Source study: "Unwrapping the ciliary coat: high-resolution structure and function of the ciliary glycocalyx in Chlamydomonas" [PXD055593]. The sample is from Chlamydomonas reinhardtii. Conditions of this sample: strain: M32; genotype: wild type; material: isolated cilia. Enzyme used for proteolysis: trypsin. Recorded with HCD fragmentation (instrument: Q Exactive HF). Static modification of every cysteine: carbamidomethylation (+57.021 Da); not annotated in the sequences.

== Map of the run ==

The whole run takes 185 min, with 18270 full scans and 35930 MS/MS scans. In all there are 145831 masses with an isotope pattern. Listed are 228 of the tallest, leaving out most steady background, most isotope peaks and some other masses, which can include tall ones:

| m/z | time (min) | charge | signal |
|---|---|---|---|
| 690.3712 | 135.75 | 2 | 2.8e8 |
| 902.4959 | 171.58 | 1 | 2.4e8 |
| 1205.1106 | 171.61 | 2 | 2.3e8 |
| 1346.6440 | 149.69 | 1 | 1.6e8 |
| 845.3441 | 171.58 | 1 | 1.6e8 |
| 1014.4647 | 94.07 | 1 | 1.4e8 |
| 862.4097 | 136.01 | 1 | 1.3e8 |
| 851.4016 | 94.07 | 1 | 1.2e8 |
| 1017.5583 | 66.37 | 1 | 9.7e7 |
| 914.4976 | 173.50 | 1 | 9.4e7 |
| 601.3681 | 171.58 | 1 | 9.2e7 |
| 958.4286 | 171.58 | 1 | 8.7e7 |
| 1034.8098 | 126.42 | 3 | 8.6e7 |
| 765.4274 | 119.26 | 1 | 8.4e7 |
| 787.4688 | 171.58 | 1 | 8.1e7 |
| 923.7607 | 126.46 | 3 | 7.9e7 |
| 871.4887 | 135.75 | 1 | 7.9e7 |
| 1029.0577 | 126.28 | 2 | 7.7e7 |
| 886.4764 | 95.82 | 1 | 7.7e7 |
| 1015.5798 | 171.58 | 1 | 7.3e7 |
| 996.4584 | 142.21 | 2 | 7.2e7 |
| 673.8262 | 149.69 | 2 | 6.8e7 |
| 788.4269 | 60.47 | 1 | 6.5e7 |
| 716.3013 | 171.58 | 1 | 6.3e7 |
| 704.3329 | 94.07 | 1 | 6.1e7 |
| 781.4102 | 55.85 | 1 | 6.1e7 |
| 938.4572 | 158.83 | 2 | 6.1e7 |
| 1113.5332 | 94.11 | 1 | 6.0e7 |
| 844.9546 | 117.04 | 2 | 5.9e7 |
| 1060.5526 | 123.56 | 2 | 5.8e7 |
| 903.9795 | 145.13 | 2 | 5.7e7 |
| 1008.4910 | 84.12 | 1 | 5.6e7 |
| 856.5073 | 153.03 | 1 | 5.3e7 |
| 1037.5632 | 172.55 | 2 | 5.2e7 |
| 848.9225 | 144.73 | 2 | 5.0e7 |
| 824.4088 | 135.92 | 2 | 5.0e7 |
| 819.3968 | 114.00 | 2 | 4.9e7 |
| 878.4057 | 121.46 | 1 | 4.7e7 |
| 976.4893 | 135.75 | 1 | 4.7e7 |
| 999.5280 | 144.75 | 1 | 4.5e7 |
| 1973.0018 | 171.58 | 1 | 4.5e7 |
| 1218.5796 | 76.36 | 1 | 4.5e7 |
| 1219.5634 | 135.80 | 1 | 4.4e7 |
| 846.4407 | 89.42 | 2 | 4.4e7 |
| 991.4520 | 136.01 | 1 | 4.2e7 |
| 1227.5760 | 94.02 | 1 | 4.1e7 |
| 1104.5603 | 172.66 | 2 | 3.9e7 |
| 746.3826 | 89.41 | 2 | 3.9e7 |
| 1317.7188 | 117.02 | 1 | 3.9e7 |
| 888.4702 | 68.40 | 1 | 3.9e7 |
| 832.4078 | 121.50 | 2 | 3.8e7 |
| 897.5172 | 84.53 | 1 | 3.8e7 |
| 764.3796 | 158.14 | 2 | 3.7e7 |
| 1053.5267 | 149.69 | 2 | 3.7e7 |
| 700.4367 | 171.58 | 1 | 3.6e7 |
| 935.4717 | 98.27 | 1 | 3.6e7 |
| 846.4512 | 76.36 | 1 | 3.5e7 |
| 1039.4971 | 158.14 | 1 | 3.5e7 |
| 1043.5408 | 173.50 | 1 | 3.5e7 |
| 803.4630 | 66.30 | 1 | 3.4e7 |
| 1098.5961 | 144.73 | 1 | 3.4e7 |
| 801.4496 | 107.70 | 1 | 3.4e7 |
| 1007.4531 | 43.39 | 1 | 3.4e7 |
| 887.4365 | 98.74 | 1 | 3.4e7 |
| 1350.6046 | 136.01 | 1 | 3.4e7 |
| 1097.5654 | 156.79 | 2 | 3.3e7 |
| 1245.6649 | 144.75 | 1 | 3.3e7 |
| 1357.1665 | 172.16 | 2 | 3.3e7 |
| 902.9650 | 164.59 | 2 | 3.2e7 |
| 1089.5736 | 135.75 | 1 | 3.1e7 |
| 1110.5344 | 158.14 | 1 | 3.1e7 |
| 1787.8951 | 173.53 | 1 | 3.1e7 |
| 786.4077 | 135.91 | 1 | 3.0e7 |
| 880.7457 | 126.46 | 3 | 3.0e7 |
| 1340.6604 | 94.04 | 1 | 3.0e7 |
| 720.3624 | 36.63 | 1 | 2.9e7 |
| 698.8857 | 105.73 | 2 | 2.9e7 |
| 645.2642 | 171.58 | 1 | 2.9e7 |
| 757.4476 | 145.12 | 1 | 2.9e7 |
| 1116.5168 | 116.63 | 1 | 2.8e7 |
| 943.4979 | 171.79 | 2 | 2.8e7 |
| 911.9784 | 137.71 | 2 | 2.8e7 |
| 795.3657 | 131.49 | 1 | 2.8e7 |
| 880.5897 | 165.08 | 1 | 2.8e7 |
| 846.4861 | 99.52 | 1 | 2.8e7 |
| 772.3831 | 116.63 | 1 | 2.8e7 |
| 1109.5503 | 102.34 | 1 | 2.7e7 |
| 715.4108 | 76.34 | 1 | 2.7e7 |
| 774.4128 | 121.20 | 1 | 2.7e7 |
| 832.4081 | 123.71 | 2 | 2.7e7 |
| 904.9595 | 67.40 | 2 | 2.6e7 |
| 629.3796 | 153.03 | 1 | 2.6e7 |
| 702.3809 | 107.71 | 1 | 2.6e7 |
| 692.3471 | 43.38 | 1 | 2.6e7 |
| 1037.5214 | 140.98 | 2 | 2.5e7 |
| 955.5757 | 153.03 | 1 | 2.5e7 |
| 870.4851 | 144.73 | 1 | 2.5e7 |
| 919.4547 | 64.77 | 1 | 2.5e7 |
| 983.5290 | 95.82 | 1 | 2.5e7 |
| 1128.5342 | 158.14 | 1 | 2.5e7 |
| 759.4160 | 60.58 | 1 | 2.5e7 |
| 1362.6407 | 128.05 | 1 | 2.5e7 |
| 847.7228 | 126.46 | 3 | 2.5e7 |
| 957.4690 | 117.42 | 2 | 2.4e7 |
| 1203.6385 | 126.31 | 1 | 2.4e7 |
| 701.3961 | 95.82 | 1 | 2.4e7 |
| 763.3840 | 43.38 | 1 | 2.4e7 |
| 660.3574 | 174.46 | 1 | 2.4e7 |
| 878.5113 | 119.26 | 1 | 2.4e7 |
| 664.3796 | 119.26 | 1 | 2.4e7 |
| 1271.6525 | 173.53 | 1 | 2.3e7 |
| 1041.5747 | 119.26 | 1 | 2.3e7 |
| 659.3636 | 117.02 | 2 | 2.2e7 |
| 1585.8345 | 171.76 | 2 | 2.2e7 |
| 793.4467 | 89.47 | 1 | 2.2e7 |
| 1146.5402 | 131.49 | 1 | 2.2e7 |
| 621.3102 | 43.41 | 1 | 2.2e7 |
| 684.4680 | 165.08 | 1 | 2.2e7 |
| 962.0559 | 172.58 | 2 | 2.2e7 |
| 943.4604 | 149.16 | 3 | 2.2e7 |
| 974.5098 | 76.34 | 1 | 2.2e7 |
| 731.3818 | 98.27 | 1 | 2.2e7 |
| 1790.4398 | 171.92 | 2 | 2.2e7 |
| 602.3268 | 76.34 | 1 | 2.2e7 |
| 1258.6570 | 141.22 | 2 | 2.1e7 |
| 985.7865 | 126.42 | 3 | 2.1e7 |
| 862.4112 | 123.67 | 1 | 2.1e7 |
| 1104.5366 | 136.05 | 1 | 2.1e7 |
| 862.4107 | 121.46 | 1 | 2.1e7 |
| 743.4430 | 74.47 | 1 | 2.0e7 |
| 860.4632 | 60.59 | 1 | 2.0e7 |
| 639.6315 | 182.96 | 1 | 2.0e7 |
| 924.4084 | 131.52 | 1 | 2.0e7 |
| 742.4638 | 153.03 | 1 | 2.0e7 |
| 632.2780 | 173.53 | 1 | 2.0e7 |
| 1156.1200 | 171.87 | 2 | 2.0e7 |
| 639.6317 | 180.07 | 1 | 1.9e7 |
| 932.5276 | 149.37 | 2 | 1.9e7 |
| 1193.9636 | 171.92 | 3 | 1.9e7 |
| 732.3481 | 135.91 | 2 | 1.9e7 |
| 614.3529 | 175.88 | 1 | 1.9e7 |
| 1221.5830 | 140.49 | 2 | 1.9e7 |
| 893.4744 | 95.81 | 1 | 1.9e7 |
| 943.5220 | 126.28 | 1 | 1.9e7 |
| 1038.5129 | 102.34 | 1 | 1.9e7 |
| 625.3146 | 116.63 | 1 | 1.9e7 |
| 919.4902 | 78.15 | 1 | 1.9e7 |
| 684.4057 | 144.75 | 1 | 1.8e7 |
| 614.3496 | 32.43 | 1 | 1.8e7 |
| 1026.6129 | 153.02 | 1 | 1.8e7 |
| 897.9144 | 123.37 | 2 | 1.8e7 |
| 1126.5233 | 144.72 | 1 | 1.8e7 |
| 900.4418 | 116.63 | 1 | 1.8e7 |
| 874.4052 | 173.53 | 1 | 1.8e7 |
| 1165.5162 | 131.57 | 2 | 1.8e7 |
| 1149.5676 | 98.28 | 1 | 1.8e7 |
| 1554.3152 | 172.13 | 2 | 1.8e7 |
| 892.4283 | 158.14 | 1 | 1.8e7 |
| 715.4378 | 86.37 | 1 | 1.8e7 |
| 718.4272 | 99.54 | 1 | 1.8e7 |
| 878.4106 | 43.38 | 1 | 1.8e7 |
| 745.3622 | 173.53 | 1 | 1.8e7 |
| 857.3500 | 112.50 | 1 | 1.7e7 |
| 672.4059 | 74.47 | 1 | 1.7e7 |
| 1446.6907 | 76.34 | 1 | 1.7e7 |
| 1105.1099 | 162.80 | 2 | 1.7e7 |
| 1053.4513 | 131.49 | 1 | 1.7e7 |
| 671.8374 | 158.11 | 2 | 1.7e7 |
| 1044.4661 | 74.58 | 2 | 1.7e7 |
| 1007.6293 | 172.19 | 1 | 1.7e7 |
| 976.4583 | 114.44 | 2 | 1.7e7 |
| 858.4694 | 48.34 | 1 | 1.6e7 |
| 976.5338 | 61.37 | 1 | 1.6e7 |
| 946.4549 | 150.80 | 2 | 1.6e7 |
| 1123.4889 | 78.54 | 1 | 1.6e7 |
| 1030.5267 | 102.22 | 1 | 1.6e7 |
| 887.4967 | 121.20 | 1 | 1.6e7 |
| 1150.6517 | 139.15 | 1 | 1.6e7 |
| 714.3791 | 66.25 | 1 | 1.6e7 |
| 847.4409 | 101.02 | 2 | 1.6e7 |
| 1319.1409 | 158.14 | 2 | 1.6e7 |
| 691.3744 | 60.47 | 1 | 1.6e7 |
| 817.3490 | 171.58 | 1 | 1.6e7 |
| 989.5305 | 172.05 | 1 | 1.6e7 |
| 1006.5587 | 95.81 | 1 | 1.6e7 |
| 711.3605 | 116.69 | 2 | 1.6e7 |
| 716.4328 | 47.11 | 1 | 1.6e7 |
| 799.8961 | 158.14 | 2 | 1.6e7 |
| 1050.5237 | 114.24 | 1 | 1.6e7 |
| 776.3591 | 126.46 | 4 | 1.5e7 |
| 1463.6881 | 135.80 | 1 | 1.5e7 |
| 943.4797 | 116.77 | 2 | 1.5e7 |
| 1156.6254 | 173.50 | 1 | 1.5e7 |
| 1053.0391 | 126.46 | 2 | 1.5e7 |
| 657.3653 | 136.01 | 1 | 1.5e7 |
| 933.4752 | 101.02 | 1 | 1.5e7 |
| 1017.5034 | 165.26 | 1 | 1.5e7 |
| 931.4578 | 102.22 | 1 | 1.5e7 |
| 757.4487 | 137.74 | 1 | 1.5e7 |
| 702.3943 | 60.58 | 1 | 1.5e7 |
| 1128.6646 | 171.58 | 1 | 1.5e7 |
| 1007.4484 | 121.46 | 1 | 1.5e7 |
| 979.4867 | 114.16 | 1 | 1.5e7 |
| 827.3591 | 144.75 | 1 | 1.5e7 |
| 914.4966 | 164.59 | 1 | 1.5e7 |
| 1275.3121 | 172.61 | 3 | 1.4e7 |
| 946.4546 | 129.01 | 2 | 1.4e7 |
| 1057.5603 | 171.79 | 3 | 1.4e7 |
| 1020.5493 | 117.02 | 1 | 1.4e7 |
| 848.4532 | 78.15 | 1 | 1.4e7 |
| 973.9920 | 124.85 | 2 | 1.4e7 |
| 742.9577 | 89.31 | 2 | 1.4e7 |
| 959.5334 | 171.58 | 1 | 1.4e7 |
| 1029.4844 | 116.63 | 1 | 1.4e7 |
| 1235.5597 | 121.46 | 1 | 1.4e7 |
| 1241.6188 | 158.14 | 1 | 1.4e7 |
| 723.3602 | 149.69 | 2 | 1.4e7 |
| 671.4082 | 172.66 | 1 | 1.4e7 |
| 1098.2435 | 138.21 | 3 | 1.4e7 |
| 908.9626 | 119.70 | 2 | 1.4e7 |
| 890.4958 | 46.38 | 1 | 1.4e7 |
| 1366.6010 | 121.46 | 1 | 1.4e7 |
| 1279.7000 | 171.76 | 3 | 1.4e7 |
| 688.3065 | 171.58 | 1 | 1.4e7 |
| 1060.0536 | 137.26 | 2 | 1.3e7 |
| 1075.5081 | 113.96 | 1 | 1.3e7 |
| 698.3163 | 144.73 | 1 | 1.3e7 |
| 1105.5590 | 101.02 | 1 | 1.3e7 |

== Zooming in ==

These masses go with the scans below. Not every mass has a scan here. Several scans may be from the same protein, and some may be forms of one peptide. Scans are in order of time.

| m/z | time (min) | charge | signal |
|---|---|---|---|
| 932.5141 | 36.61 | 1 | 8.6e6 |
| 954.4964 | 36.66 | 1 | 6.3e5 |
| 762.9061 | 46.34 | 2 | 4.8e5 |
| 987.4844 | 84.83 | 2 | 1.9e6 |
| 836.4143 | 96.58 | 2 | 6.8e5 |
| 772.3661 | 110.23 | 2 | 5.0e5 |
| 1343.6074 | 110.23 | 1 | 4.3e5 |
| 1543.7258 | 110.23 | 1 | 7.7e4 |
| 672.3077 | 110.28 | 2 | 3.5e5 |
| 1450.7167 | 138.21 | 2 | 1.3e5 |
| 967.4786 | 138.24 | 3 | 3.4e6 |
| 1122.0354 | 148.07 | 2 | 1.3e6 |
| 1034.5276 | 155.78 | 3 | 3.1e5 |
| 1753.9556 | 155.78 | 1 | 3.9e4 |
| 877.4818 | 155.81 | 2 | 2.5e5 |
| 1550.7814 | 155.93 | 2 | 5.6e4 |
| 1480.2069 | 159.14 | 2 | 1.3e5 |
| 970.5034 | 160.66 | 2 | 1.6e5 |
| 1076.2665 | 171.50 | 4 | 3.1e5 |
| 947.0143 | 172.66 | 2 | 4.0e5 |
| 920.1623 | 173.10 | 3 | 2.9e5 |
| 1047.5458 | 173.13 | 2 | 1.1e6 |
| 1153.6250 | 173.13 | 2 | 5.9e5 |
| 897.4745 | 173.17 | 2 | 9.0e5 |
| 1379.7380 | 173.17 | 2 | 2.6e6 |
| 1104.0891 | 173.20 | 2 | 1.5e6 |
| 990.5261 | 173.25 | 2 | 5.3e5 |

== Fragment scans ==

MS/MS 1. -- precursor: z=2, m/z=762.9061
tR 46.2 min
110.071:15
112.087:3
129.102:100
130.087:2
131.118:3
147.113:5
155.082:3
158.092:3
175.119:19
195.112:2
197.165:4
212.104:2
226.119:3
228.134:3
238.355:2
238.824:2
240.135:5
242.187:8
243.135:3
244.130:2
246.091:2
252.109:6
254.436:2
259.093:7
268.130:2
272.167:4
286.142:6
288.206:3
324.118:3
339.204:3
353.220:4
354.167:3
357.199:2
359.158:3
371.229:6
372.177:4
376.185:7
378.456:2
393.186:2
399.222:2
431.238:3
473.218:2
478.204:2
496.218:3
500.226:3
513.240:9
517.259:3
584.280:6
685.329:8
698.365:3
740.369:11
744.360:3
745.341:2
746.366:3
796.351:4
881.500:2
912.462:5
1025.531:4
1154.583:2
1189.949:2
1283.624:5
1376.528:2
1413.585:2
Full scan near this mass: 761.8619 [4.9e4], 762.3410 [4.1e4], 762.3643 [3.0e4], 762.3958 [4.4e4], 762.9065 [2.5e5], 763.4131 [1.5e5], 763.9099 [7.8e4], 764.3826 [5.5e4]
Ion assignments:
147.113  y1+ +K
376.185  y3+ +ND
513.240  y4+ +H
584.280  y5+ +A
685.329  y6+ +T
912.462  y8+ +VQ
1025.531  y9+ +L
1154.583  y10+ +E
1283.624  y11+ +E
242.187  b2+ +LK
371.229  b3+ +E
129.102  y1-H2O+
130.087  y1-NH3+
244.130  y2-H2O+
359.158  y3-NH3+
496.218  y4-NH3+
796.351  y7-NH3+
353.220  b3-H2O+
354.167  internal-EEL-H2O
372.177  internal-EEL
110.071  imm. H
Match: LKEELVQTAHNDK (0.99)
From: Cilia- and flagella-associated protein 52 (CFAP52, A8ILK1)

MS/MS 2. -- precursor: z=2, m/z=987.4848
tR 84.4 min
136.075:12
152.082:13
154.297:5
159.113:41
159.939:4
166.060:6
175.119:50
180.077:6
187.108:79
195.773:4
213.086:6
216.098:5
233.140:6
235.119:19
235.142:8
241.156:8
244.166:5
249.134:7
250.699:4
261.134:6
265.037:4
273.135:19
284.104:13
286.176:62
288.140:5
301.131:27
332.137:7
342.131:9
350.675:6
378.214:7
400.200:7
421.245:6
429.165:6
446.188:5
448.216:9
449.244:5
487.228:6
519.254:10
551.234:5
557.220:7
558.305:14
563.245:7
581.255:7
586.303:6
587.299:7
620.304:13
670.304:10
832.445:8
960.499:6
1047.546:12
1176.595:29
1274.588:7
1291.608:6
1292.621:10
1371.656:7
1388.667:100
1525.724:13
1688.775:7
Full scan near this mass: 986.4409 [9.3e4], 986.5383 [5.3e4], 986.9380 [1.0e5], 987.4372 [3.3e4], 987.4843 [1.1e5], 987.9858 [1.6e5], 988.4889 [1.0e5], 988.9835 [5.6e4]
Ion assignments:
175.119  y1+ +R
448.216  y4+ +GTD
519.254  y5+ +A
620.304  y6+ +T
832.445  y8+ +LV
960.499  y9+ +Q
1047.546  y10+ +S
1176.595  y11+ +E
1291.608  y12+ +D
1388.667  y13+ +P
1525.724  y14+ +H
1688.775  y15+ +Y
187.108  b2+ +SV
286.176  b3+ +V
449.244  b4+ +Y
586.303  b5+ +H
1274.588  y12-NH3+
1371.656  y13-NH3+
563.245  b10-NH3++
159.113  a2+
421.245  a4+
558.305  a5+
213.086  internal-PD
216.098  internal-SQ
235.119  internal-HP
273.135  internal-YH-CO
301.131  internal-YH
342.131  internal-PDE
400.200  internal-VYH
429.165  internal-PDES
557.220  internal-PDESQ
670.304  internal-PDESQL
136.075  imm. Y
1292.621  y12+ isotope
Match: SVVYHPDESQLVTAGTDR (0.99)
From: Cilia- and flagella-associated protein 52 (CFAP52, A8ILK1)

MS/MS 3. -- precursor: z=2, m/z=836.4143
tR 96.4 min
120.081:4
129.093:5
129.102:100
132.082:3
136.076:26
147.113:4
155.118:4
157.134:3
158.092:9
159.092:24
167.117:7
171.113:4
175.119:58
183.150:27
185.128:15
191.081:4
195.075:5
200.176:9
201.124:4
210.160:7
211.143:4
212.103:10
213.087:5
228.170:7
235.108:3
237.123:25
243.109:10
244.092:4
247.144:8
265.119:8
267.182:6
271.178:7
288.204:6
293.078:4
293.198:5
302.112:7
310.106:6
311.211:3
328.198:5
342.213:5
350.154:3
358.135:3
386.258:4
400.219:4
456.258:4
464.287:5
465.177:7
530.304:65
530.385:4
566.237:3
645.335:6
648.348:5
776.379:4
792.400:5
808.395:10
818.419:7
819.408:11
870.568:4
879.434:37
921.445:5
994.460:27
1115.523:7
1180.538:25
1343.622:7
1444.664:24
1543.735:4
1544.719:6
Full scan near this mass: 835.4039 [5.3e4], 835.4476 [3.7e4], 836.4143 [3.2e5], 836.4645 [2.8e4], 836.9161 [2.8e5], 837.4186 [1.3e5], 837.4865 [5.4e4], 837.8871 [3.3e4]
Ion assignments:
175.119  y1+ +R
288.204  y2+ +I
530.304  y5+ +GNA
645.335  y6+ +D
808.395  y7+ +Y
879.434  y8+ +A
994.460  y9+ +D
1180.538  y10+ +W
1444.664  y12+ +TY
1543.735  y13+ +V
228.170  b2+ +KV
158.092  y1-NH3+
271.178  y2-NH3+
342.213  y3-NH3+
456.258  y4-NH3+
210.160  b2-H2O+
211.143  b2-NH3+
311.211  b3-H2O+
200.176  a2+
157.134  internal-AI-CO
185.128  internal-AI
201.124  internal-VT
235.108  internal-AY
237.123  internal-TY-CO
243.109  internal-GNA
265.119  internal-TY
302.112  internal-WD
358.135  internal-DGNA
465.177  internal-YWD
136.076  imm. Y
159.092  imm. W
Match: KVTYWDAYDGNAIR (0.99)
From: Cilia- and flagella-associated protein 52 (CFAP52, A8ILK1)

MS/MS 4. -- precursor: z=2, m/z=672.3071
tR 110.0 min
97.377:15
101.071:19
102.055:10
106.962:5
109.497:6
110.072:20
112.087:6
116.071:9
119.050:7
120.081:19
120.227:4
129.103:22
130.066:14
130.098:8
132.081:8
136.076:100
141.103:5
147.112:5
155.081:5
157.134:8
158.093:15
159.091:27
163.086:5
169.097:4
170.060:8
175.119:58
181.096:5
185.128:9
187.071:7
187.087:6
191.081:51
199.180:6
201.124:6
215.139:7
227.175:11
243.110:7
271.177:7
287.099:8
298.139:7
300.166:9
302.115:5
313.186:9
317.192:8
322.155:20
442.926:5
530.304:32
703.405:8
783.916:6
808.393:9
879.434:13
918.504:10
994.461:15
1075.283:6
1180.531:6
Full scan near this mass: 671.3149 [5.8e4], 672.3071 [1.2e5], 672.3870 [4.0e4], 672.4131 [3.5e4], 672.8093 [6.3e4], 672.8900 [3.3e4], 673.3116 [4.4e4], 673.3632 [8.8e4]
Relative to scan 3, this peptide measures about 328.21 Da lighter. Shared peaks include scan 3's y1+, y5+, y7+, y8+, y9+ and y10+.
Ion assignments:
175.119  y1+ +R
530.304  y5+
808.393  y7+ +YD
879.434  y8+ +A
994.461  y9+ +D
1180.531  y10+ +W
158.093  y1-NH3+
271.177  y2-NH3+
322.155  a2+
157.134  internal-AI-CO
185.128  internal-AI
187.071  internal-DA
243.110  internal-GNA
287.099  internal-DGN
302.115  internal-WD
112.087  imm. R-NH3
136.076  imm. Y
159.091  imm. W
Match: YWDAYDGNAIR (0.99)
From: Cilia- and flagella-associated protein 52 (CFAP52, A8ILK1)

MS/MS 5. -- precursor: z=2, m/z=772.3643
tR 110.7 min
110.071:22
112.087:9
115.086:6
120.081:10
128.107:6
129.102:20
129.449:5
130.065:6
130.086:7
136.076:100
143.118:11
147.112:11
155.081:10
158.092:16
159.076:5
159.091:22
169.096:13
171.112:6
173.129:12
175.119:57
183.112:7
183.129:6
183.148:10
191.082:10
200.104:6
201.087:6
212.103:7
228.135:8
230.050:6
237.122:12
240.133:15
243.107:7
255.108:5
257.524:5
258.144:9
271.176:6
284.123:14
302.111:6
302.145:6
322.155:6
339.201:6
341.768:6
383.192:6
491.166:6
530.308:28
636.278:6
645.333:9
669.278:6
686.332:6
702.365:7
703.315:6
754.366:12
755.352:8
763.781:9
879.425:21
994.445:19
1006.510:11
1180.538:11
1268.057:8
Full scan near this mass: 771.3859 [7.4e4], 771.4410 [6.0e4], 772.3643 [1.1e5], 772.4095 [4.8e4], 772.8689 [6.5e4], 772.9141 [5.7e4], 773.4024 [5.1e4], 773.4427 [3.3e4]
Compared with scan 3, this peptide measures about 128.10 Da lighter. Recurring here: scan 3's y1+, y5+, y6+, y8+, y9+ and y10+.
Ion assignments:
175.119  y1+ +R
530.308  y5+
645.333  y6+ +D
879.425  y8+ +AY
994.445  y9+ +D
1180.538  y10+ +W
158.092  y1-NH3+
271.176  y2-NH3+
183.112  b2-H2O+
173.129  a2+
243.107  internal-GNA
112.087  imm. R-NH3
136.076  imm. Y
159.091  imm. W
Match: VTYWDAYDGNAIR (0.99)
From: Cilia- and flagella-associated protein 52 (CFAP52, A8ILK1)

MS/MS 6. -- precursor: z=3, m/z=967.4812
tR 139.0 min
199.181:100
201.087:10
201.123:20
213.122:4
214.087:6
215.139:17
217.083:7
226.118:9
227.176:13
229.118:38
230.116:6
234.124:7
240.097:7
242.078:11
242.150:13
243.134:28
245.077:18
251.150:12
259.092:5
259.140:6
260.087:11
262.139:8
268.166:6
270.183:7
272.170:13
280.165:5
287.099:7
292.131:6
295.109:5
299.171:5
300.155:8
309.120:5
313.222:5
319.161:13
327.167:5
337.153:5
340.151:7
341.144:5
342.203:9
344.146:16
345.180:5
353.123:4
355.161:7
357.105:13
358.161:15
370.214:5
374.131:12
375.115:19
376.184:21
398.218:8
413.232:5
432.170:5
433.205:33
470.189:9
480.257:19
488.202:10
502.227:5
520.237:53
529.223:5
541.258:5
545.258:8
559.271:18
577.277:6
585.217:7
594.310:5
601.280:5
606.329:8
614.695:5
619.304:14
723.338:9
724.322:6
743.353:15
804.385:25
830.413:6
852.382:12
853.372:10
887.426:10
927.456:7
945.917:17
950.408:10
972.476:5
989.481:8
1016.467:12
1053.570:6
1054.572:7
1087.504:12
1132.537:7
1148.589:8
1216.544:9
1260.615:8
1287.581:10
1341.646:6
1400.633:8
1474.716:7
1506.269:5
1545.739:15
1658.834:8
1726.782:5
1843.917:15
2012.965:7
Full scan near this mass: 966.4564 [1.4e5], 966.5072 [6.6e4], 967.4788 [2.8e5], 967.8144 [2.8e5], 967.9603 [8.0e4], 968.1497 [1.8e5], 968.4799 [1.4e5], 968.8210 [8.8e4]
Ion assignments:
262.139  y2+ +DK
319.161  y3+ +G
376.184  y4+ +G
433.205  y5+ +G
520.237  y6+ +S
619.304  y7+ +V
989.481  y11+
1260.615  y13+ +RD
1474.716  y15+ +VD
1545.739  y16+ +A
1658.834  y17+ +L
1843.917  y19+ +NA
227.176  b2+ +II
342.203  b3+ +D
601.280  b6+ +GSD
502.227  y6-H2O+
972.476  y11-NH3+
1087.504  y12-NH3+
199.181  a2+
242.078  internal-DGS-H2O
260.087  internal-DGS
287.099  internal-GGGD
299.171  internal-NAL
340.151  internal-LDE-H2O
344.146  internal-DLD
358.161  internal-LDE
375.115  internal-DGSD
Match: IIDGSDLDEVNALAVDRDGEALVSGGGDK (0.99)
From: Cilia- and flagella-associated protein 52 (CFAP52, A8ILK1)

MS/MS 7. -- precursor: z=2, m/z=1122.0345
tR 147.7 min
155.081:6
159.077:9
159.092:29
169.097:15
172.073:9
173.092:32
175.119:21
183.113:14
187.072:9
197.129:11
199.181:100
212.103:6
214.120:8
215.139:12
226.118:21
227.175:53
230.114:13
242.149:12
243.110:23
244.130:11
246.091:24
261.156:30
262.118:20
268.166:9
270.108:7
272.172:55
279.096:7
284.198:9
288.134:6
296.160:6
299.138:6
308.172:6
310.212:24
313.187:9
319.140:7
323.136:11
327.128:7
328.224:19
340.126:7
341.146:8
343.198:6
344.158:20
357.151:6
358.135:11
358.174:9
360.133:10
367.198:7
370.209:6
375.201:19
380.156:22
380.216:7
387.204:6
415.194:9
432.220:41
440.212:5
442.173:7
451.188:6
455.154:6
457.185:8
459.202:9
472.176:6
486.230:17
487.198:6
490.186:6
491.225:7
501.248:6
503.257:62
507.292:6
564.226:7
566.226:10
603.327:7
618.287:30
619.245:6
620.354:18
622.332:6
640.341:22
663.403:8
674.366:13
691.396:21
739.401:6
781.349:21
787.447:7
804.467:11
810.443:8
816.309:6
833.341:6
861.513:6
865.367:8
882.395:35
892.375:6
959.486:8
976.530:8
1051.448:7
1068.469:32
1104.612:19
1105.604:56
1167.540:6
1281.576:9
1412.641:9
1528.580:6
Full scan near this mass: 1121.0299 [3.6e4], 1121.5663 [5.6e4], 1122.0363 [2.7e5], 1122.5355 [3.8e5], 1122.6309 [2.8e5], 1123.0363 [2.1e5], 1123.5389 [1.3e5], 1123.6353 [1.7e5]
Ion assignments:
261.156  y2+ +NK
375.201  y3+ +N
432.220  y4+ +G
503.257  y5+ +A
618.287  y6+ +D
781.349  y7+ +Y
882.395  y8+ +T
1068.469  y9+ +W
1167.540  y10+ +V
1281.576  y11+ +N
1412.641  y12+ +M
227.175  b2+ +LI
328.224  b3+ +T
244.130  y2-NH3+
358.174  y3-NH3+
415.194  y4-NH3+
486.230  y5-NH3+
865.367  y8-NH3+
1051.448  y9-NH3+
310.212  b3-H2O+
199.181  a2+
212.103  internal-TAG-H2O
230.114  internal-TAG
243.110  internal-AGN
319.140  internal-GNF
343.198  internal-ITAG
344.158  internal-TAGN
357.151  internal-AGNN
358.135  internal-DAGN
360.133  internal-NMN
387.204  internal-VWT
459.202  internal-NMNV
501.248  internal-NVWT
566.226  internal-WTYD
159.092  imm. W
Match: LITAGNFNMNVWTYDAGNNK (0.99)
From: Cilia- and flagella-associated protein 52 (CFAP52, A8ILK1)

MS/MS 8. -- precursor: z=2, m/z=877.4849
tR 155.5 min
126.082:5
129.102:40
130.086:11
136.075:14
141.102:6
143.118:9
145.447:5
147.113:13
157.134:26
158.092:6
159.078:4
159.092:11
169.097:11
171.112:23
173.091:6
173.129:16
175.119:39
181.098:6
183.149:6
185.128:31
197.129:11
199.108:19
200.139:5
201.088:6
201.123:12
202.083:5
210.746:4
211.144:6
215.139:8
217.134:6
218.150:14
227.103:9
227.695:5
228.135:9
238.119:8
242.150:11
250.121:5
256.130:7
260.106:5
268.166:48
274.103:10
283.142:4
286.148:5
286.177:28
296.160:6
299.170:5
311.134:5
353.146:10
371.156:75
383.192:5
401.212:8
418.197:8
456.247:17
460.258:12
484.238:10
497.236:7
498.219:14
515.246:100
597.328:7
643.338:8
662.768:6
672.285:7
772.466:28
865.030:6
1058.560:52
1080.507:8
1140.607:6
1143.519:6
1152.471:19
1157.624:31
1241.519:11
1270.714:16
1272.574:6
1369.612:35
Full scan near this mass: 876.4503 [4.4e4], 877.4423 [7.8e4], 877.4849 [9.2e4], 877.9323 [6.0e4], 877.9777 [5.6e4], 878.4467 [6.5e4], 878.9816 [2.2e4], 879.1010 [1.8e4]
Ion assignments:
175.119  y1+ +R
772.466  y7+
1058.560  y11+
1157.624  y12+ +V
1270.714  y13+ +L
199.108  b2+ +PT
256.130  b3+ +G
371.156  b4+ +D
484.238  b5+ +I
597.328  b6+ +L
158.092  y1-NH3+
1140.607  y12-NH3+
181.098  b2-H2O+
238.119  b3-H2O+
353.146  b4-H2O+
171.112  a2+
228.135  a3+
456.247  a5+
274.103  internal-TGD
Match: PTGDILVGGGDGSLQVLR (0.90)
From: a variant or close relative of Cilia- and flagella-associated protein 52 (CFAP52, A8ILK1)

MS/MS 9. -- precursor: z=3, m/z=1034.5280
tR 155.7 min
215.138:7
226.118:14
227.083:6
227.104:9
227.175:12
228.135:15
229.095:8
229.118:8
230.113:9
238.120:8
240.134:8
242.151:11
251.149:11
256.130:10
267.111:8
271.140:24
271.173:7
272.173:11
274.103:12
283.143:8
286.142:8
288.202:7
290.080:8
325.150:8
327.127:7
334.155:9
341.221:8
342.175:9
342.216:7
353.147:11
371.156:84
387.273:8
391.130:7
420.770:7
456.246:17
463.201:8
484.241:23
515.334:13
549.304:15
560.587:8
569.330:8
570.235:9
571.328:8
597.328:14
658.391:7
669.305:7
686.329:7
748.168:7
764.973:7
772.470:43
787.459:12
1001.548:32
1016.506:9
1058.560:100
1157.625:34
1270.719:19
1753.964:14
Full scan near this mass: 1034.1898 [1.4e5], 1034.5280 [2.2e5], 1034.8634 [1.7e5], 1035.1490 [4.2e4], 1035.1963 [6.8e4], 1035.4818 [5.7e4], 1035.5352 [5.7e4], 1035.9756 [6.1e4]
Ion assignments:
288.202  y2+ +LR
387.273  y3+ +V
515.334  y4+ +Q
772.470  y7+ +GSL
1001.548  y10+ +GGD
1058.560  y11+ +G
1157.625  y12+ +V
1270.719  y13+ +L
1753.964  y18+
271.140  b3+ +GNV
686.329  b7+
271.173  y2-NH3+
570.235  b6-NH3+
669.305  b7-NH3+
238.120  internal-PTG-H2O
256.130  internal-PTG
274.103  internal-TGD
286.142  internal-GDI
341.221  internal-LQV
342.175  internal-NVQ
371.156  internal-PTGD
391.130  internal-TCE
484.241  internal-PTGDI
597.328  internal-PTGDIL
Match: GNVQMGVTATCEVPTGDILVGGGDGSLQVLR via the M+1 peak (0.90)
From: a variant or close relative of Cilia- and flagella-associated protein 52 (CFAP52, A8ILK1)

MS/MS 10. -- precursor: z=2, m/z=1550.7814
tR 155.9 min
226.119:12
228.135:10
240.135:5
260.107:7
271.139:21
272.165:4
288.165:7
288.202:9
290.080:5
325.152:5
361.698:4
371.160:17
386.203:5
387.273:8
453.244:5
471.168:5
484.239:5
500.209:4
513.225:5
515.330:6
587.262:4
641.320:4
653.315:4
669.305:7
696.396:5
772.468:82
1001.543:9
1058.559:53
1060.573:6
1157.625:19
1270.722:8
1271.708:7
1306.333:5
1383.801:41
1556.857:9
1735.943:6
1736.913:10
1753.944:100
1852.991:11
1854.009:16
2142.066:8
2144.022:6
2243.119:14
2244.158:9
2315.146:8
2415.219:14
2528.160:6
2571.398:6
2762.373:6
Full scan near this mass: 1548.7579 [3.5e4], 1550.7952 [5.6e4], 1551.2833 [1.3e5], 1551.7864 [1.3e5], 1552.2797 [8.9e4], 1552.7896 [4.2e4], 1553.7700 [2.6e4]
Against scan 8, the neutral mass is about 1346.59 Da heavier. Recurring here: that scan's y7+, y11+, y12+ and y13+.
Ion assignments:
288.202  y2+ +LR
387.273  y3+ +V
515.330  y4+ +Q
772.468  y7+ +GSL
1001.543  y10+ +GGD
1058.559  y11+ +G
1157.625  y12+ +V
1270.722  y13+ +L
1383.801  y14+ +I
1753.944  y18+
1852.991  y19+ +V
2142.066  y21+ +CE
2243.119  y22+ +T
2415.219  y24+ +TA
271.139  b3+ +GNV
587.262  b6+ +QMG
1735.943  y18-H2O+
1736.913  y18-NH3+
669.305  b7-NH3+
228.135  internal-VQ
260.107  internal-QM
290.080  internal-CE
386.203  internal-GSLQ
484.239  internal-PTGDI
1854.009  y19+ isotope
Match: GNVQMGVTATCEVPTGDILVGGGDGSLQVLR (0.99)
From: a variant or close relative of Cilia- and flagella-associated protein 52 (CFAP52, A8ILK1)

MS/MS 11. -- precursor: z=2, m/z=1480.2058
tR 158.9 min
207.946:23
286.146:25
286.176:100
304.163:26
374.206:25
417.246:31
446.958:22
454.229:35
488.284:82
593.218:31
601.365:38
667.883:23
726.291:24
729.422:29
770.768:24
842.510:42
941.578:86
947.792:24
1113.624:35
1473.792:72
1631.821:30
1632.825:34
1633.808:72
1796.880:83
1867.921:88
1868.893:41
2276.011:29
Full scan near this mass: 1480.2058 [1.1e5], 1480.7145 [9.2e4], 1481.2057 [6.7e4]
Ion assignments:
304.163  y2+ +ER
417.246  y3+ +L
488.284  y4+ +A
601.365  y5+ +I
729.422  y6+ +Q
842.510  y7+ +L
941.578  y8+ +V
1113.624  y10+ +GD
1473.792  y14+
1633.808  y15+ +C
1796.880  y16+ +Y
1867.921  y17+ +A
286.176  b3+ +SVV
Match: SVVVDANDEYAYCGTTTGDVLQIALER (0.99)
From: Cilia- and flagella-associated protein 52 (CFAP52, A8ILK1)

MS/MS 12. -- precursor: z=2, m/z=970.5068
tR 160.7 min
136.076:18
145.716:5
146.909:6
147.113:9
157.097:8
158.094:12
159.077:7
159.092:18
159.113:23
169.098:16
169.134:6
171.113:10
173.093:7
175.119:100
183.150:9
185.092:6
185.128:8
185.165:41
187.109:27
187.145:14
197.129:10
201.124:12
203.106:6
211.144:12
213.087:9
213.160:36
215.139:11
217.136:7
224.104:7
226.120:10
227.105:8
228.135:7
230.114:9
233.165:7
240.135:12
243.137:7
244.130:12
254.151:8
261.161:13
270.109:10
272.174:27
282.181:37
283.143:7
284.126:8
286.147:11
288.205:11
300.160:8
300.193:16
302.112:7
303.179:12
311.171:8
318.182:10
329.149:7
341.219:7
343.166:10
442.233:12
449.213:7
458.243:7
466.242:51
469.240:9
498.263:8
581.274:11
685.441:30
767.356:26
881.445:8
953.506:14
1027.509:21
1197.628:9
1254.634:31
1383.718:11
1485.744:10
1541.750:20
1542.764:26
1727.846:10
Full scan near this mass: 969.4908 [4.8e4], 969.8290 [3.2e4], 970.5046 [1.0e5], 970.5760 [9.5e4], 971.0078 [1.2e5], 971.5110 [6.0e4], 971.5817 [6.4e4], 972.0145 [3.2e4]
Ion assignments:
175.119  y1+ +R
303.179  y2+ +Q
466.242  y3+ +Y
581.274  y4+ +D
767.356  y5+ +W
1027.509  y7+ +FI
1197.628  y9+ +GI
1254.634  y10+ +G
1541.750  y13+ +GTE
1727.846  y15+ +SV
213.160  b2+ +IV
300.193  b3+ +S
158.094  y1-NH3+
286.147  y2-NH3+
449.213  y3-NH3+
282.181  b3-H2O+
185.165  a2+
157.097  internal-VG
159.077  internal-GT
159.113  internal-VS-CO
169.098  internal-VS-H2O
171.113  internal-GI
187.109  internal-VS
226.120  internal-SVG-H2O
228.135  internal-GGI
233.165  internal-IF-CO
244.130  internal-SVG
261.161  internal-IF
302.112  internal-WD
318.182  internal-GIF
136.076  imm. Y
159.092  imm. W
1542.764  y13+ isotope
Match: IVSVGTEGGIFIWDYQR (0.99)
From: Cilia- and flagella-associated protein 52 (CFAP52, A8ILK1)

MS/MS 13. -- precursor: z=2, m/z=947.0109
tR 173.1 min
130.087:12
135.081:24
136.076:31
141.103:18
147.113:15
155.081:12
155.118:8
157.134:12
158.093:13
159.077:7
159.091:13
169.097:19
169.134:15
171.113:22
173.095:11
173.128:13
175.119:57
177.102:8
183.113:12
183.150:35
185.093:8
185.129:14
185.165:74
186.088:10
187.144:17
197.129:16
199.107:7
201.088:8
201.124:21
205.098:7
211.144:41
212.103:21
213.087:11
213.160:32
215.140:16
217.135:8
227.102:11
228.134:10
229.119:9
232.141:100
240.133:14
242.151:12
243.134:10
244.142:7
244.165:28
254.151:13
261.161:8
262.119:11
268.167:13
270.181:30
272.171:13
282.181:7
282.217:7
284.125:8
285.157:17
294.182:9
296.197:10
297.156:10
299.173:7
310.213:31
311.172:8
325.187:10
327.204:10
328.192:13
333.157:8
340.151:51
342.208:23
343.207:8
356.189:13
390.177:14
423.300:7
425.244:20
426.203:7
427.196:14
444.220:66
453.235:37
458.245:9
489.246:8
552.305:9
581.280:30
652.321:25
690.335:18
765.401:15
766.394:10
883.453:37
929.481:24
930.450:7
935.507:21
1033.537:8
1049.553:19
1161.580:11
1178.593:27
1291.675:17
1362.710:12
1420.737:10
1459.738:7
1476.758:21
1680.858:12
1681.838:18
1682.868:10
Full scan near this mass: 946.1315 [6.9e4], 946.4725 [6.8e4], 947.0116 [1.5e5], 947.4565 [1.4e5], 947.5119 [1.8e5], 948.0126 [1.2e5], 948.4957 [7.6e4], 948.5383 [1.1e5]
Ion assignments:
175.119  y1+ +R
232.141  y2+ +G
444.220  y4+ +PD
581.280  y5+ +H
652.321  y6+ +A
765.401  y7+ +I
935.507  y9+ +GL
1049.553  y10+ +N
1178.593  y11+ +E
1291.675  y12+ +I
1362.710  y13+ +A
1476.758  y15+ +GG
1680.858  y17+ +GF
213.160  b2+ +VI
270.181  b3+ +G
158.093  y1-NH3+
427.196  y4-NH3+
1459.738  y15-NH3+
185.165  a2+
186.088  internal-GGA
242.151  internal-GAI
262.119  internal-GFG
285.157  internal-NGL
299.173  internal-GGAI
333.157  internal-FGGA
Match: VIGFGGAIENGLIAHPDGR (0.99)
From: Cilia- and flagella-associated protein 52 (CFAP52, A8ILK1)

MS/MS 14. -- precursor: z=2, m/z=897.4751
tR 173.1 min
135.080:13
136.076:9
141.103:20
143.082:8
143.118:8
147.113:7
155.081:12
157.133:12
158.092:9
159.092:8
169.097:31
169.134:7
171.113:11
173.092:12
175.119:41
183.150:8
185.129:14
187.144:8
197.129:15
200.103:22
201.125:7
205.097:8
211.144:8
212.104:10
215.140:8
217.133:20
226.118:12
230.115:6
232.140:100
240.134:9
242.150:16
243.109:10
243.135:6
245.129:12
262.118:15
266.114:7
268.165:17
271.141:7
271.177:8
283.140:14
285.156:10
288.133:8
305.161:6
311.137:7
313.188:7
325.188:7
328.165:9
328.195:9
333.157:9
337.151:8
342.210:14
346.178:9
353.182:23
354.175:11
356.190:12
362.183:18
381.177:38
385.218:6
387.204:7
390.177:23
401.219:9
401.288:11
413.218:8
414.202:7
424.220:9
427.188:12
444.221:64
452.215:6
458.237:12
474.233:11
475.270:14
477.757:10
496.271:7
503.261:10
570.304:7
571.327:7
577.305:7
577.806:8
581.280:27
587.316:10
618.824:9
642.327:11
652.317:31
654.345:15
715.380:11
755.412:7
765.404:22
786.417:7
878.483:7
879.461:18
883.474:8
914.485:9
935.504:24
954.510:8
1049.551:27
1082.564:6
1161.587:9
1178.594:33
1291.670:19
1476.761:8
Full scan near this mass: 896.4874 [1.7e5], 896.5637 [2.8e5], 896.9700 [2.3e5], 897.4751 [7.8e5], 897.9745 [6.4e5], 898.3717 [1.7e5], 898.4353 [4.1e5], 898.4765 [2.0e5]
Against scan 13, this peptide measures about 99.07 Da lighter. The peaks in common include scan 13's y5+, y6+, y7+, y9+, y10+, y11+, y12+ and y15+. Moved by the same mass: that scan's b3+ to 171.113 (b2+ here).
Ion assignments:
175.119  y1+ +R
232.140  y2+ +G
444.221  y4+ +PD
581.280  y5+ +H
652.317  y6+ +A
765.404  y7+ +I
878.483  y8+ +L
935.504  y9+ +G
1049.551  y10+ +N
1178.594  y11+ +E
1291.670  y12+ +I
1476.761  y15+ +GGA
171.113  b2+ +IG
503.261  b6+
158.092  y1-NH3+
715.380  b15-H2O++
143.118  a2+
475.270  a6+
242.150  internal-GAI
262.118  internal-GFG
285.156  internal-NGL
333.157  internal-FGGA
414.202  internal-IENG
Match: IGFGGAIENGLIAHPDGR (0.99)
From: Cilia- and flagella-associated protein 52 (CFAP52, A8ILK1)

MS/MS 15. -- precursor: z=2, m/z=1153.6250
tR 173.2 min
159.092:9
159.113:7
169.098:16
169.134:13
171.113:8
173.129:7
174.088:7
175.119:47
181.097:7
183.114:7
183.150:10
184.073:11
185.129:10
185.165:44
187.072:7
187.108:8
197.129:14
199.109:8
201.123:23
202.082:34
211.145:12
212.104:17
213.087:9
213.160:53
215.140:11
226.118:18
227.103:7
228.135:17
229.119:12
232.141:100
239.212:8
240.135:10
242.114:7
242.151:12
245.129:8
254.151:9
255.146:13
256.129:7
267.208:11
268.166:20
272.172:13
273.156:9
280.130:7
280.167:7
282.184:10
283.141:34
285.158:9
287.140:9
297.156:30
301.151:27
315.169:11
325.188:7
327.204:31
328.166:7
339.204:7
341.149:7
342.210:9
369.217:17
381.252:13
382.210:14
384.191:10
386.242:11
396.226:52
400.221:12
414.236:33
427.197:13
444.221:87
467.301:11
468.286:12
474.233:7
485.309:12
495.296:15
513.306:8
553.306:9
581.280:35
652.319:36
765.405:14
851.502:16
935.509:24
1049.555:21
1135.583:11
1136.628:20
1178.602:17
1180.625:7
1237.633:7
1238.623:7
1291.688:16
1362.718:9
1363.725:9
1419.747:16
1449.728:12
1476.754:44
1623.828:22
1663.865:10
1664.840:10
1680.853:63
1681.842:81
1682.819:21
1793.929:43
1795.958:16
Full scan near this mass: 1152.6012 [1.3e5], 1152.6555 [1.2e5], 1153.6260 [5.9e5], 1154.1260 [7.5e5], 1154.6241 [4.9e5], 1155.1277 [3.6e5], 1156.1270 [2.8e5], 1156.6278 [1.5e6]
Against scan 13, the neutral mass is about 413.23 Da heavier. Shared peaks include scan 13's y7+, y9+, y10+, y11+, y12+, y13+, y15+ and y17+.
Ion assignments:
175.119  y1+ +R
232.141  y2+ +G
444.221  y4+ +PD
581.280  y5+ +H
652.319  y6+ +A
765.405  y7+ +I
935.509  y9+ +GL
1049.555  y10+ +N
1178.602  y11+ +E
1291.688  y12+ +I
1362.718  y13+ +A
1419.747  y14+ +G
1476.754  y15+ +G
1623.828  y16+ +F
1680.853  y17+ +G
1793.929  y18+ +I
213.160  b2+ +VL
327.204  b3+ +N
414.236  b4+ +S
513.306  b5+ +V
427.197  y4-NH3+
396.226  b4-H2O+
495.296  b5-H2O+
185.165  a2+
386.242  a4+
485.309  a5+
159.113  internal-SV-CO
169.098  internal-SV-H2O
171.113  internal-IG
174.088  internal-NS-CO
184.073  internal-NS-H2O
185.129  internal-AI
187.108  internal-SV
202.082  internal-NS
213.087  internal-PD
228.135  internal-LN
242.151  internal-GAI
283.141  internal-NSV-H2O
285.158  internal-NGL
297.156  internal-LNS-H2O
301.151  internal-NSV
315.169  internal-LNS
1363.725  y13+ isotope
Match: VLNSVIGFGGAIENGLIAHPDGR (0.99)
From: Cilia- and flagella-associated protein 52 (CFAP52, A8ILK1)

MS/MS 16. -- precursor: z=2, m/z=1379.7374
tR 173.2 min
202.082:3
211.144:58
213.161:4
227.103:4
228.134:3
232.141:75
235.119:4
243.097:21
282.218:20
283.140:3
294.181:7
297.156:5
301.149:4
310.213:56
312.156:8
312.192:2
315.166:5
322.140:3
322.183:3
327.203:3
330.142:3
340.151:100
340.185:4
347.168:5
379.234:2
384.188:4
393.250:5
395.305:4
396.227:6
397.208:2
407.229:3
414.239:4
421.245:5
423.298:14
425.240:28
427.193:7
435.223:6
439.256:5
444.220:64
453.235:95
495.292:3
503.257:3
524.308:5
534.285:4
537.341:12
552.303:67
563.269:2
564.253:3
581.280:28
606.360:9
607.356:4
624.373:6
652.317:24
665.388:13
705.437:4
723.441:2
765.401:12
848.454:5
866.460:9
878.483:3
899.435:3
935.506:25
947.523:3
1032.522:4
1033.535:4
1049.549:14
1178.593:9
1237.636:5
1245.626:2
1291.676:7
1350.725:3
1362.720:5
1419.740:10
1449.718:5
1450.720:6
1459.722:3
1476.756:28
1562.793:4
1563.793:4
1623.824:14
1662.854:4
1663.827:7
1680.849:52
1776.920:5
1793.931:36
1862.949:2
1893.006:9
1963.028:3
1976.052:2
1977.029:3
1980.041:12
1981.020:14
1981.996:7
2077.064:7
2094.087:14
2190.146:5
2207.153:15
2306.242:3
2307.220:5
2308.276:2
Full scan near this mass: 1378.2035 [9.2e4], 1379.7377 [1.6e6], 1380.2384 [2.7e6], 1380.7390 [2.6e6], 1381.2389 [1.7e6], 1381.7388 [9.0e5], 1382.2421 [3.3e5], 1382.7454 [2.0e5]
Relative to scan 15, the neutral mass is about 452.22 Da heavier. The two peak together, so the shorter may have broken off the longer in the ion source. Recurring here: scan 15's y11+, y12+, y13+, y14+, y15+, y16+, y17+ and y18+. Shifted by that mass: that scan's b2+ to 665.388 (b6+ here), b4+ to 866.460 (b8+ here).
Ion assignments:
232.141  y2+ +GR
347.168  y3+ +D
444.220  y4+ +P
581.280  y5+ +H
652.317  y6+ +A
765.401  y7+ +I
878.483  y8+ +L
935.506  y9+ +G
1049.549  y10+ +N
1178.593  y11+ +E
1291.676  y12+ +I
1362.720  y13+ +A
1419.740  y14+ +G
1476.756  y15+ +G
1623.824  y16+ +F
1680.849  y17+ +G
1793.931  y18+ +I
1893.006  y19+ +V
1980.041  y20+ +S
2094.087  y21+ +N
2207.153  y22+ +L
2306.242  y23+ +V
243.097  b2+ +(+42.01)-AE
340.151  b3+ +P
453.235  b4+ +L
552.303  b5+ +V
665.388  b6+ +L
866.460  b8+ +NS
330.142  y3-NH3+
427.193  y4-NH3+
563.269  y5-H2O+
564.253  y5-NH3+
1032.522  y10-NH3+
1459.722  y15-NH3+
1663.827  y17-NH3+
1776.920  y18-NH3+
2077.064  y21-NH3+
2190.146  y22-NH3+
322.140  b3-H2O+
435.223  b4-H2O+
848.454  b8-H2O+
947.523  b9-H2O+
1976.052  b20-H2O+
1977.029  b20-NH3+
312.156  a3+
425.240  a4+
524.308  a5+
202.082  internal-NS
211.144  internal-PL
213.161  internal-LV
227.103  internal-EP
228.134  internal-LN
235.119  internal-HP
283.140  internal-NSV-H2O
297.156  internal-LNS-H2O
301.149  internal-NSV
310.213  internal-PLV
315.166  internal-LNS
327.203  internal-VLN
340.185  internal-EPL
423.298  internal-PLVL
439.256  internal-EPLV
537.341  internal-PLVLN
624.373  internal-PLVLNS
1033.535  y10-NH3+ isotope
Match: (+42.01)-AEPLVLNSVIGFGGAIENGLIAHPDGR (0.99)
From: Cilia- and flagella-associated protein 52 (CFAP52, A8ILK1)

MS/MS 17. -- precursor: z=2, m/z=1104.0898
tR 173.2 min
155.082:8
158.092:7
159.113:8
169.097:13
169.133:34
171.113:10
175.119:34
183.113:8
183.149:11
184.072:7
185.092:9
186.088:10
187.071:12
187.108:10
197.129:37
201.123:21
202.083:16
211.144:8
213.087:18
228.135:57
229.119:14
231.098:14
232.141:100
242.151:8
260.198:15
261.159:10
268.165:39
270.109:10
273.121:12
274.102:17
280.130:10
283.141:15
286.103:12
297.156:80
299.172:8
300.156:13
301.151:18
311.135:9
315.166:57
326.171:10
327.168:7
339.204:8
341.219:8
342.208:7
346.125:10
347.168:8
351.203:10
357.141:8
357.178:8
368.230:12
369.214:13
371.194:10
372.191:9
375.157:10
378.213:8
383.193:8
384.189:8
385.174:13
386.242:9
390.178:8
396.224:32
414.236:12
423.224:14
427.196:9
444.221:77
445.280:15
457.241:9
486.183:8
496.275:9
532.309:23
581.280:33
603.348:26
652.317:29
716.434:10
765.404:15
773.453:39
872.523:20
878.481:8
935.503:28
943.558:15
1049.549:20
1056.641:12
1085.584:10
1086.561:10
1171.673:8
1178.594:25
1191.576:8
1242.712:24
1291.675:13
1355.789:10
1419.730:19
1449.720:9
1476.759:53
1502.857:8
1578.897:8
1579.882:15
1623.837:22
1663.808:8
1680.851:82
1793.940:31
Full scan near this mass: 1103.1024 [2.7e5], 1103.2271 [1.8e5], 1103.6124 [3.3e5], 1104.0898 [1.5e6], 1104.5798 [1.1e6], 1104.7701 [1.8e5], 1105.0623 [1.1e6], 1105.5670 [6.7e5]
Against scan 15, this peptide measures about 99.07 Da lighter. Recurring here: scan 15's y10+, y11+, y12+, y14+, y15+, y16+, y17+ and y18+. Moved by the same mass: that scan's b3+ to 228.135 (b2+ here), b4+ to 315.166 (b3+ here), b5+ to 414.236 (b4+ here).
Ion assignments:
175.119  y1+ +R
232.141  y2+ +G
347.168  y3+ +D
444.221  y4+ +P
581.280  y5+ +H
652.317  y6+ +A
765.404  y7+ +I
878.481  y8+ +L
935.503  y9+ +G
1049.549  y10+ +N
1178.594  y11+ +E
1291.675  y12+ +I
1419.730  y14+ +GA
1476.759  y15+ +G
1623.837  y16+ +F
1680.851  y17+ +G
1793.940  y18+ +I
228.135  b2+ +LN
315.166  b3+ +S
414.236  b4+ +V
158.092  y1-NH3+
427.196  y4-NH3+
1663.808  y17-NH3+
297.156  b3-H2O+
396.224  b4-H2O+
386.242  a4+
159.113  internal-SV-CO
169.097  internal-SV-H2O
171.113  internal-IG
184.072  internal-NS-H2O
185.092  internal-PD-CO
186.088  internal-GGA
187.108  internal-SV
202.083  internal-NS
213.087  internal-PD
242.151  internal-GAI
270.109  internal-PDG
283.141  internal-NSV-H2O
299.172  internal-GGAI
301.151  internal-NSV
357.178  internal-IEN
371.194  internal-GAIE
Match: LNSVIGFGGAIENGLIAHPDGR (0.99)
From: Cilia- and flagella-associated protein 52 (CFAP52, A8ILK1)

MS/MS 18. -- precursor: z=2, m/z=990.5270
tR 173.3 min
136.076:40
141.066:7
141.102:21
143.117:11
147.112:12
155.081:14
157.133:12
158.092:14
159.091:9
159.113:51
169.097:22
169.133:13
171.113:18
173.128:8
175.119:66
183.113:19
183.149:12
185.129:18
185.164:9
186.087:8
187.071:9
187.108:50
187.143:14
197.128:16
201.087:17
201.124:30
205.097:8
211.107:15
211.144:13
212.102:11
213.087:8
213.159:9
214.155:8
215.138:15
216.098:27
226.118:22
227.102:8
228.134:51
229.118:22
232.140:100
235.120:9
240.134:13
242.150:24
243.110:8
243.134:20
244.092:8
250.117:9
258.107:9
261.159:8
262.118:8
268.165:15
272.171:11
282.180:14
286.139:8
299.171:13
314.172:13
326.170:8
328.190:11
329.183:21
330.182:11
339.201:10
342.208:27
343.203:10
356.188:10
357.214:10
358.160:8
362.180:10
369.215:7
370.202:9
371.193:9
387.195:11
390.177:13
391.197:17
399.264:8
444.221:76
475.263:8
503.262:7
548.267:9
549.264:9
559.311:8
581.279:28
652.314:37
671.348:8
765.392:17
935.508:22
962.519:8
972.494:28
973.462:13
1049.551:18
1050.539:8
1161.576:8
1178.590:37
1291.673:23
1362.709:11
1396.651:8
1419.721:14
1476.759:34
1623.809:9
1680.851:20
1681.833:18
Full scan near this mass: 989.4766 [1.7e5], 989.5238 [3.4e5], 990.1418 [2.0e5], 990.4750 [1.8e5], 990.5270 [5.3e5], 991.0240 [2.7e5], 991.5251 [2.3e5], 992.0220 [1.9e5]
Against scan 13, this peptide measures about 87.03 Da heavier. The peaks in common include scan 13's y7+, y9+, y10+, y11+, y12+, y13+, y15+ and y17+. Moved by the same mass: scan 13's b3+ to 357.214 (b4+ here).
Ion assignments:
175.119  y1+ +R
232.140  y2+ +G
444.221  y4+ +PD
581.279  y5+ +H
652.314  y6+ +A
765.392  y7+ +I
935.508  y9+ +GL
1049.551  y10+ +N
1178.590  y11+ +E
1291.673  y12+ +I
1362.709  y13+ +A
1419.721  y14+ +G
1476.759  y15+ +G
1623.809  y16+ +F
1680.851  y17+ +G
187.108  b2+ +SV
357.214  b4+ +IG
158.092  y1-NH3+
1161.576  y11-NH3+
169.097  b2-H2O+
282.180  b3-H2O+
339.201  b4-H2O+
671.348  b8-H2O+
159.113  a2+
143.117  internal-IG-CO
157.133  internal-AI-CO
171.113  internal-IG
185.129  internal-AI
185.164  internal-VI-CO
186.087  internal-GGA
205.097  internal-GF
213.087  internal-PD
213.159  internal-VI
215.138  internal-IE-CO
216.098  internal-EN-CO
235.120  internal-HP
242.150  internal-GAI
243.134  internal-IE
244.092  internal-EN
262.118  internal-GFG
299.171  internal-GGAI
314.172  internal-AIE
371.193  internal-GAIE
Match: SVIGFGGAIENGLIAHPDGR (0.99)
From: Cilia- and flagella-associated protein 52 (CFAP52, A8ILK1)

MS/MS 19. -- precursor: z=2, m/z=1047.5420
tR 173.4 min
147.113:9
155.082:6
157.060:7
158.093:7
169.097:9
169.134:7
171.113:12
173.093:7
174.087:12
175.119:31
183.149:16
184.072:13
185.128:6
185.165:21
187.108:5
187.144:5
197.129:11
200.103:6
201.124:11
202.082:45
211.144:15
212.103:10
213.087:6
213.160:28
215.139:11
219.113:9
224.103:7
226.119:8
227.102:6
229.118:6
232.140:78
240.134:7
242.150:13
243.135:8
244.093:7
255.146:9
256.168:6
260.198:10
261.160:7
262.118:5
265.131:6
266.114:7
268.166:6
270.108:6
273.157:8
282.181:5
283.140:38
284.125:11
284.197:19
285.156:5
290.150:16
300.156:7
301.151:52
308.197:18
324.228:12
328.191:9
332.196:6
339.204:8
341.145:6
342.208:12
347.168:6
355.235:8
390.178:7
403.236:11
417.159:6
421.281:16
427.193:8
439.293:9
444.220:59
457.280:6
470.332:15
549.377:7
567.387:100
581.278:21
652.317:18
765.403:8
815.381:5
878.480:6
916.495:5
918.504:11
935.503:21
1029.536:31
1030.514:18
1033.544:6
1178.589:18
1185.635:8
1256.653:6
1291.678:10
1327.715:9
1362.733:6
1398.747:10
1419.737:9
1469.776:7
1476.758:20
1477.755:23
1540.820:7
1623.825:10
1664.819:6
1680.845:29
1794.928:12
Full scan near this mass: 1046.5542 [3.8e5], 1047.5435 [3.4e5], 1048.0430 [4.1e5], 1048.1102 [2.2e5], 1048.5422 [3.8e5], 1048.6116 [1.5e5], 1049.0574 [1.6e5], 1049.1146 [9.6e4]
Compared with scan 17, this peptide measures about 113.10 Da lighter. The peaks in common include scan 17's y8+, y9+, y11+, y12+, y14+, y15+, y16+ and y17+.
Ion assignments:
175.119  y1+ +R
232.140  y2+ +G
347.168  y3+ +D
444.220  y4+ +P
581.278  y5+ +H
652.317  y6+ +A
765.403  y7+ +I
878.480  y8+ +L
935.503  y9+ +G
1178.589  y11+ +EN
1291.678  y12+ +I
1419.737  y14+ +GA
1476.758  y15+ +G
1623.825  y16+ +F
1680.845  y17+ +G
202.082  b2+ +NS
301.151  b3+ +V
916.495  b10+
158.093  y1-NH3+
427.193  y4-NH3+
184.072  b2-H2O+
283.140  b3-H2O+
284.125  b3-NH3+
174.087  a2+
273.157  a3+
169.097  internal-SV-H2O
171.113  internal-IG
185.128  internal-AI
185.165  internal-VI-CO
187.108  internal-SV
213.087  internal-PD
213.160  internal-VI
215.139  internal-IE-CO
242.150  internal-GAI
243.135  internal-IE
244.093  internal-EN
262.118  internal-GFG
270.108  internal-PDG
284.197  internal-GLI
285.156  internal-NGL
355.235  internal-GLIA
1477.755  y15+ isotope
Match: NSVIGFGGAIENGLIAHPDGR (0.99)
From: Cilia- and flagella-associated protein 52 (CFAP52, A8ILK1)

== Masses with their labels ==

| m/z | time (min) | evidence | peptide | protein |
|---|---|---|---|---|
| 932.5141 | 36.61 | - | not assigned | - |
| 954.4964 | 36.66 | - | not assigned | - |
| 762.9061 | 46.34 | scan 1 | LKEELVQTAHNDK | CFAP52 |
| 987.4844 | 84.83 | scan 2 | SVVYHPDESQLVTAGTDR | CFAP52 |
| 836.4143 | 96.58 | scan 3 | KVTYWDAYDGNAIR | CFAP52 |
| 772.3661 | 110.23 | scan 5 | VTYWDAYDGNAIR | CFAP52 |
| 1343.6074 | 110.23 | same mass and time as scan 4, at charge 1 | YWDAYDGNAIR | CFAP52 |
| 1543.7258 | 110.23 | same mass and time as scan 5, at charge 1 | VTYWDAYDGNAIR | CFAP52 |
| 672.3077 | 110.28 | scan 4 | YWDAYDGNAIR | CFAP52 |
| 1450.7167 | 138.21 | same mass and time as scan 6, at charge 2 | IIDGSDLDEVNALAVDRDGEALVSGGGDK | CFAP52 |
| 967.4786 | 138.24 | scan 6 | IIDGSDLDEVNALAVDRDGEALVSGGGDK | CFAP52 |
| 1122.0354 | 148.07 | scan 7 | LITAGNFNMNVWTYDAGNNK | CFAP52 |
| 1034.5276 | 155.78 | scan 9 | GNVQMGVTATCEVPTGDILVGGGDGSLQVLR via the M+1 peak | a variant or close relative of CFAP52 |
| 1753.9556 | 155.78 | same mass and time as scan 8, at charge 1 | PTGDILVGGGDGSLQVLR | a variant or close relative of CFAP52 |
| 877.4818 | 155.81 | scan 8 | PTGDILVGGGDGSLQVLR | a variant or close relative of CFAP52 |
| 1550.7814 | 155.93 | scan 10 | GNVQMGVTATCEVPTGDILVGGGDGSLQVLR | a variant or close relative of CFAP52 |
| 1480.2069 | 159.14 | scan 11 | SVVVDANDEYAYCGTTTGDVLQIALER | CFAP52 |
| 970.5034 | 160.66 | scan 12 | IVSVGTEGGIFIWDYQR | CFAP52 |
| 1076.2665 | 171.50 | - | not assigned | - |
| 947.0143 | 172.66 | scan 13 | VIGFGGAIENGLIAHPDGR | CFAP52 |
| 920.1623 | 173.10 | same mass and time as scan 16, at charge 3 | (+42.01)-AEPLVLNSVIGFGGAIENGLIAHPDGR | CFAP52 |
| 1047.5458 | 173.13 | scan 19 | NSVIGFGGAIENGLIAHPDGR | CFAP52 |
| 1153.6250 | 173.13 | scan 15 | VLNSVIGFGGAIENGLIAHPDGR | CFAP52 |
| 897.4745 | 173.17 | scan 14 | IGFGGAIENGLIAHPDGR | CFAP52 |
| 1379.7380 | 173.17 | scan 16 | (+42.01)-AEPLVLNSVIGFGGAIENGLIAHPDGR | CFAP52 |
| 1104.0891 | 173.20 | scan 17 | LNSVIGFGGAIENGLIAHPDGR | CFAP52 |
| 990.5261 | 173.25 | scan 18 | SVIGFGGAIENGLIAHPDGR | CFAP52 |

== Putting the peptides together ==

- Scans 1, 2, 3, 4, 5, 6, 7, 8, 9, 10, 11, 12, 13, 14, 15, 16, 17, 18 and 19: 18 peptides of Cilia- and flagella-associated protein 52 (CFAP52, A8ILK1) or of its close relatives.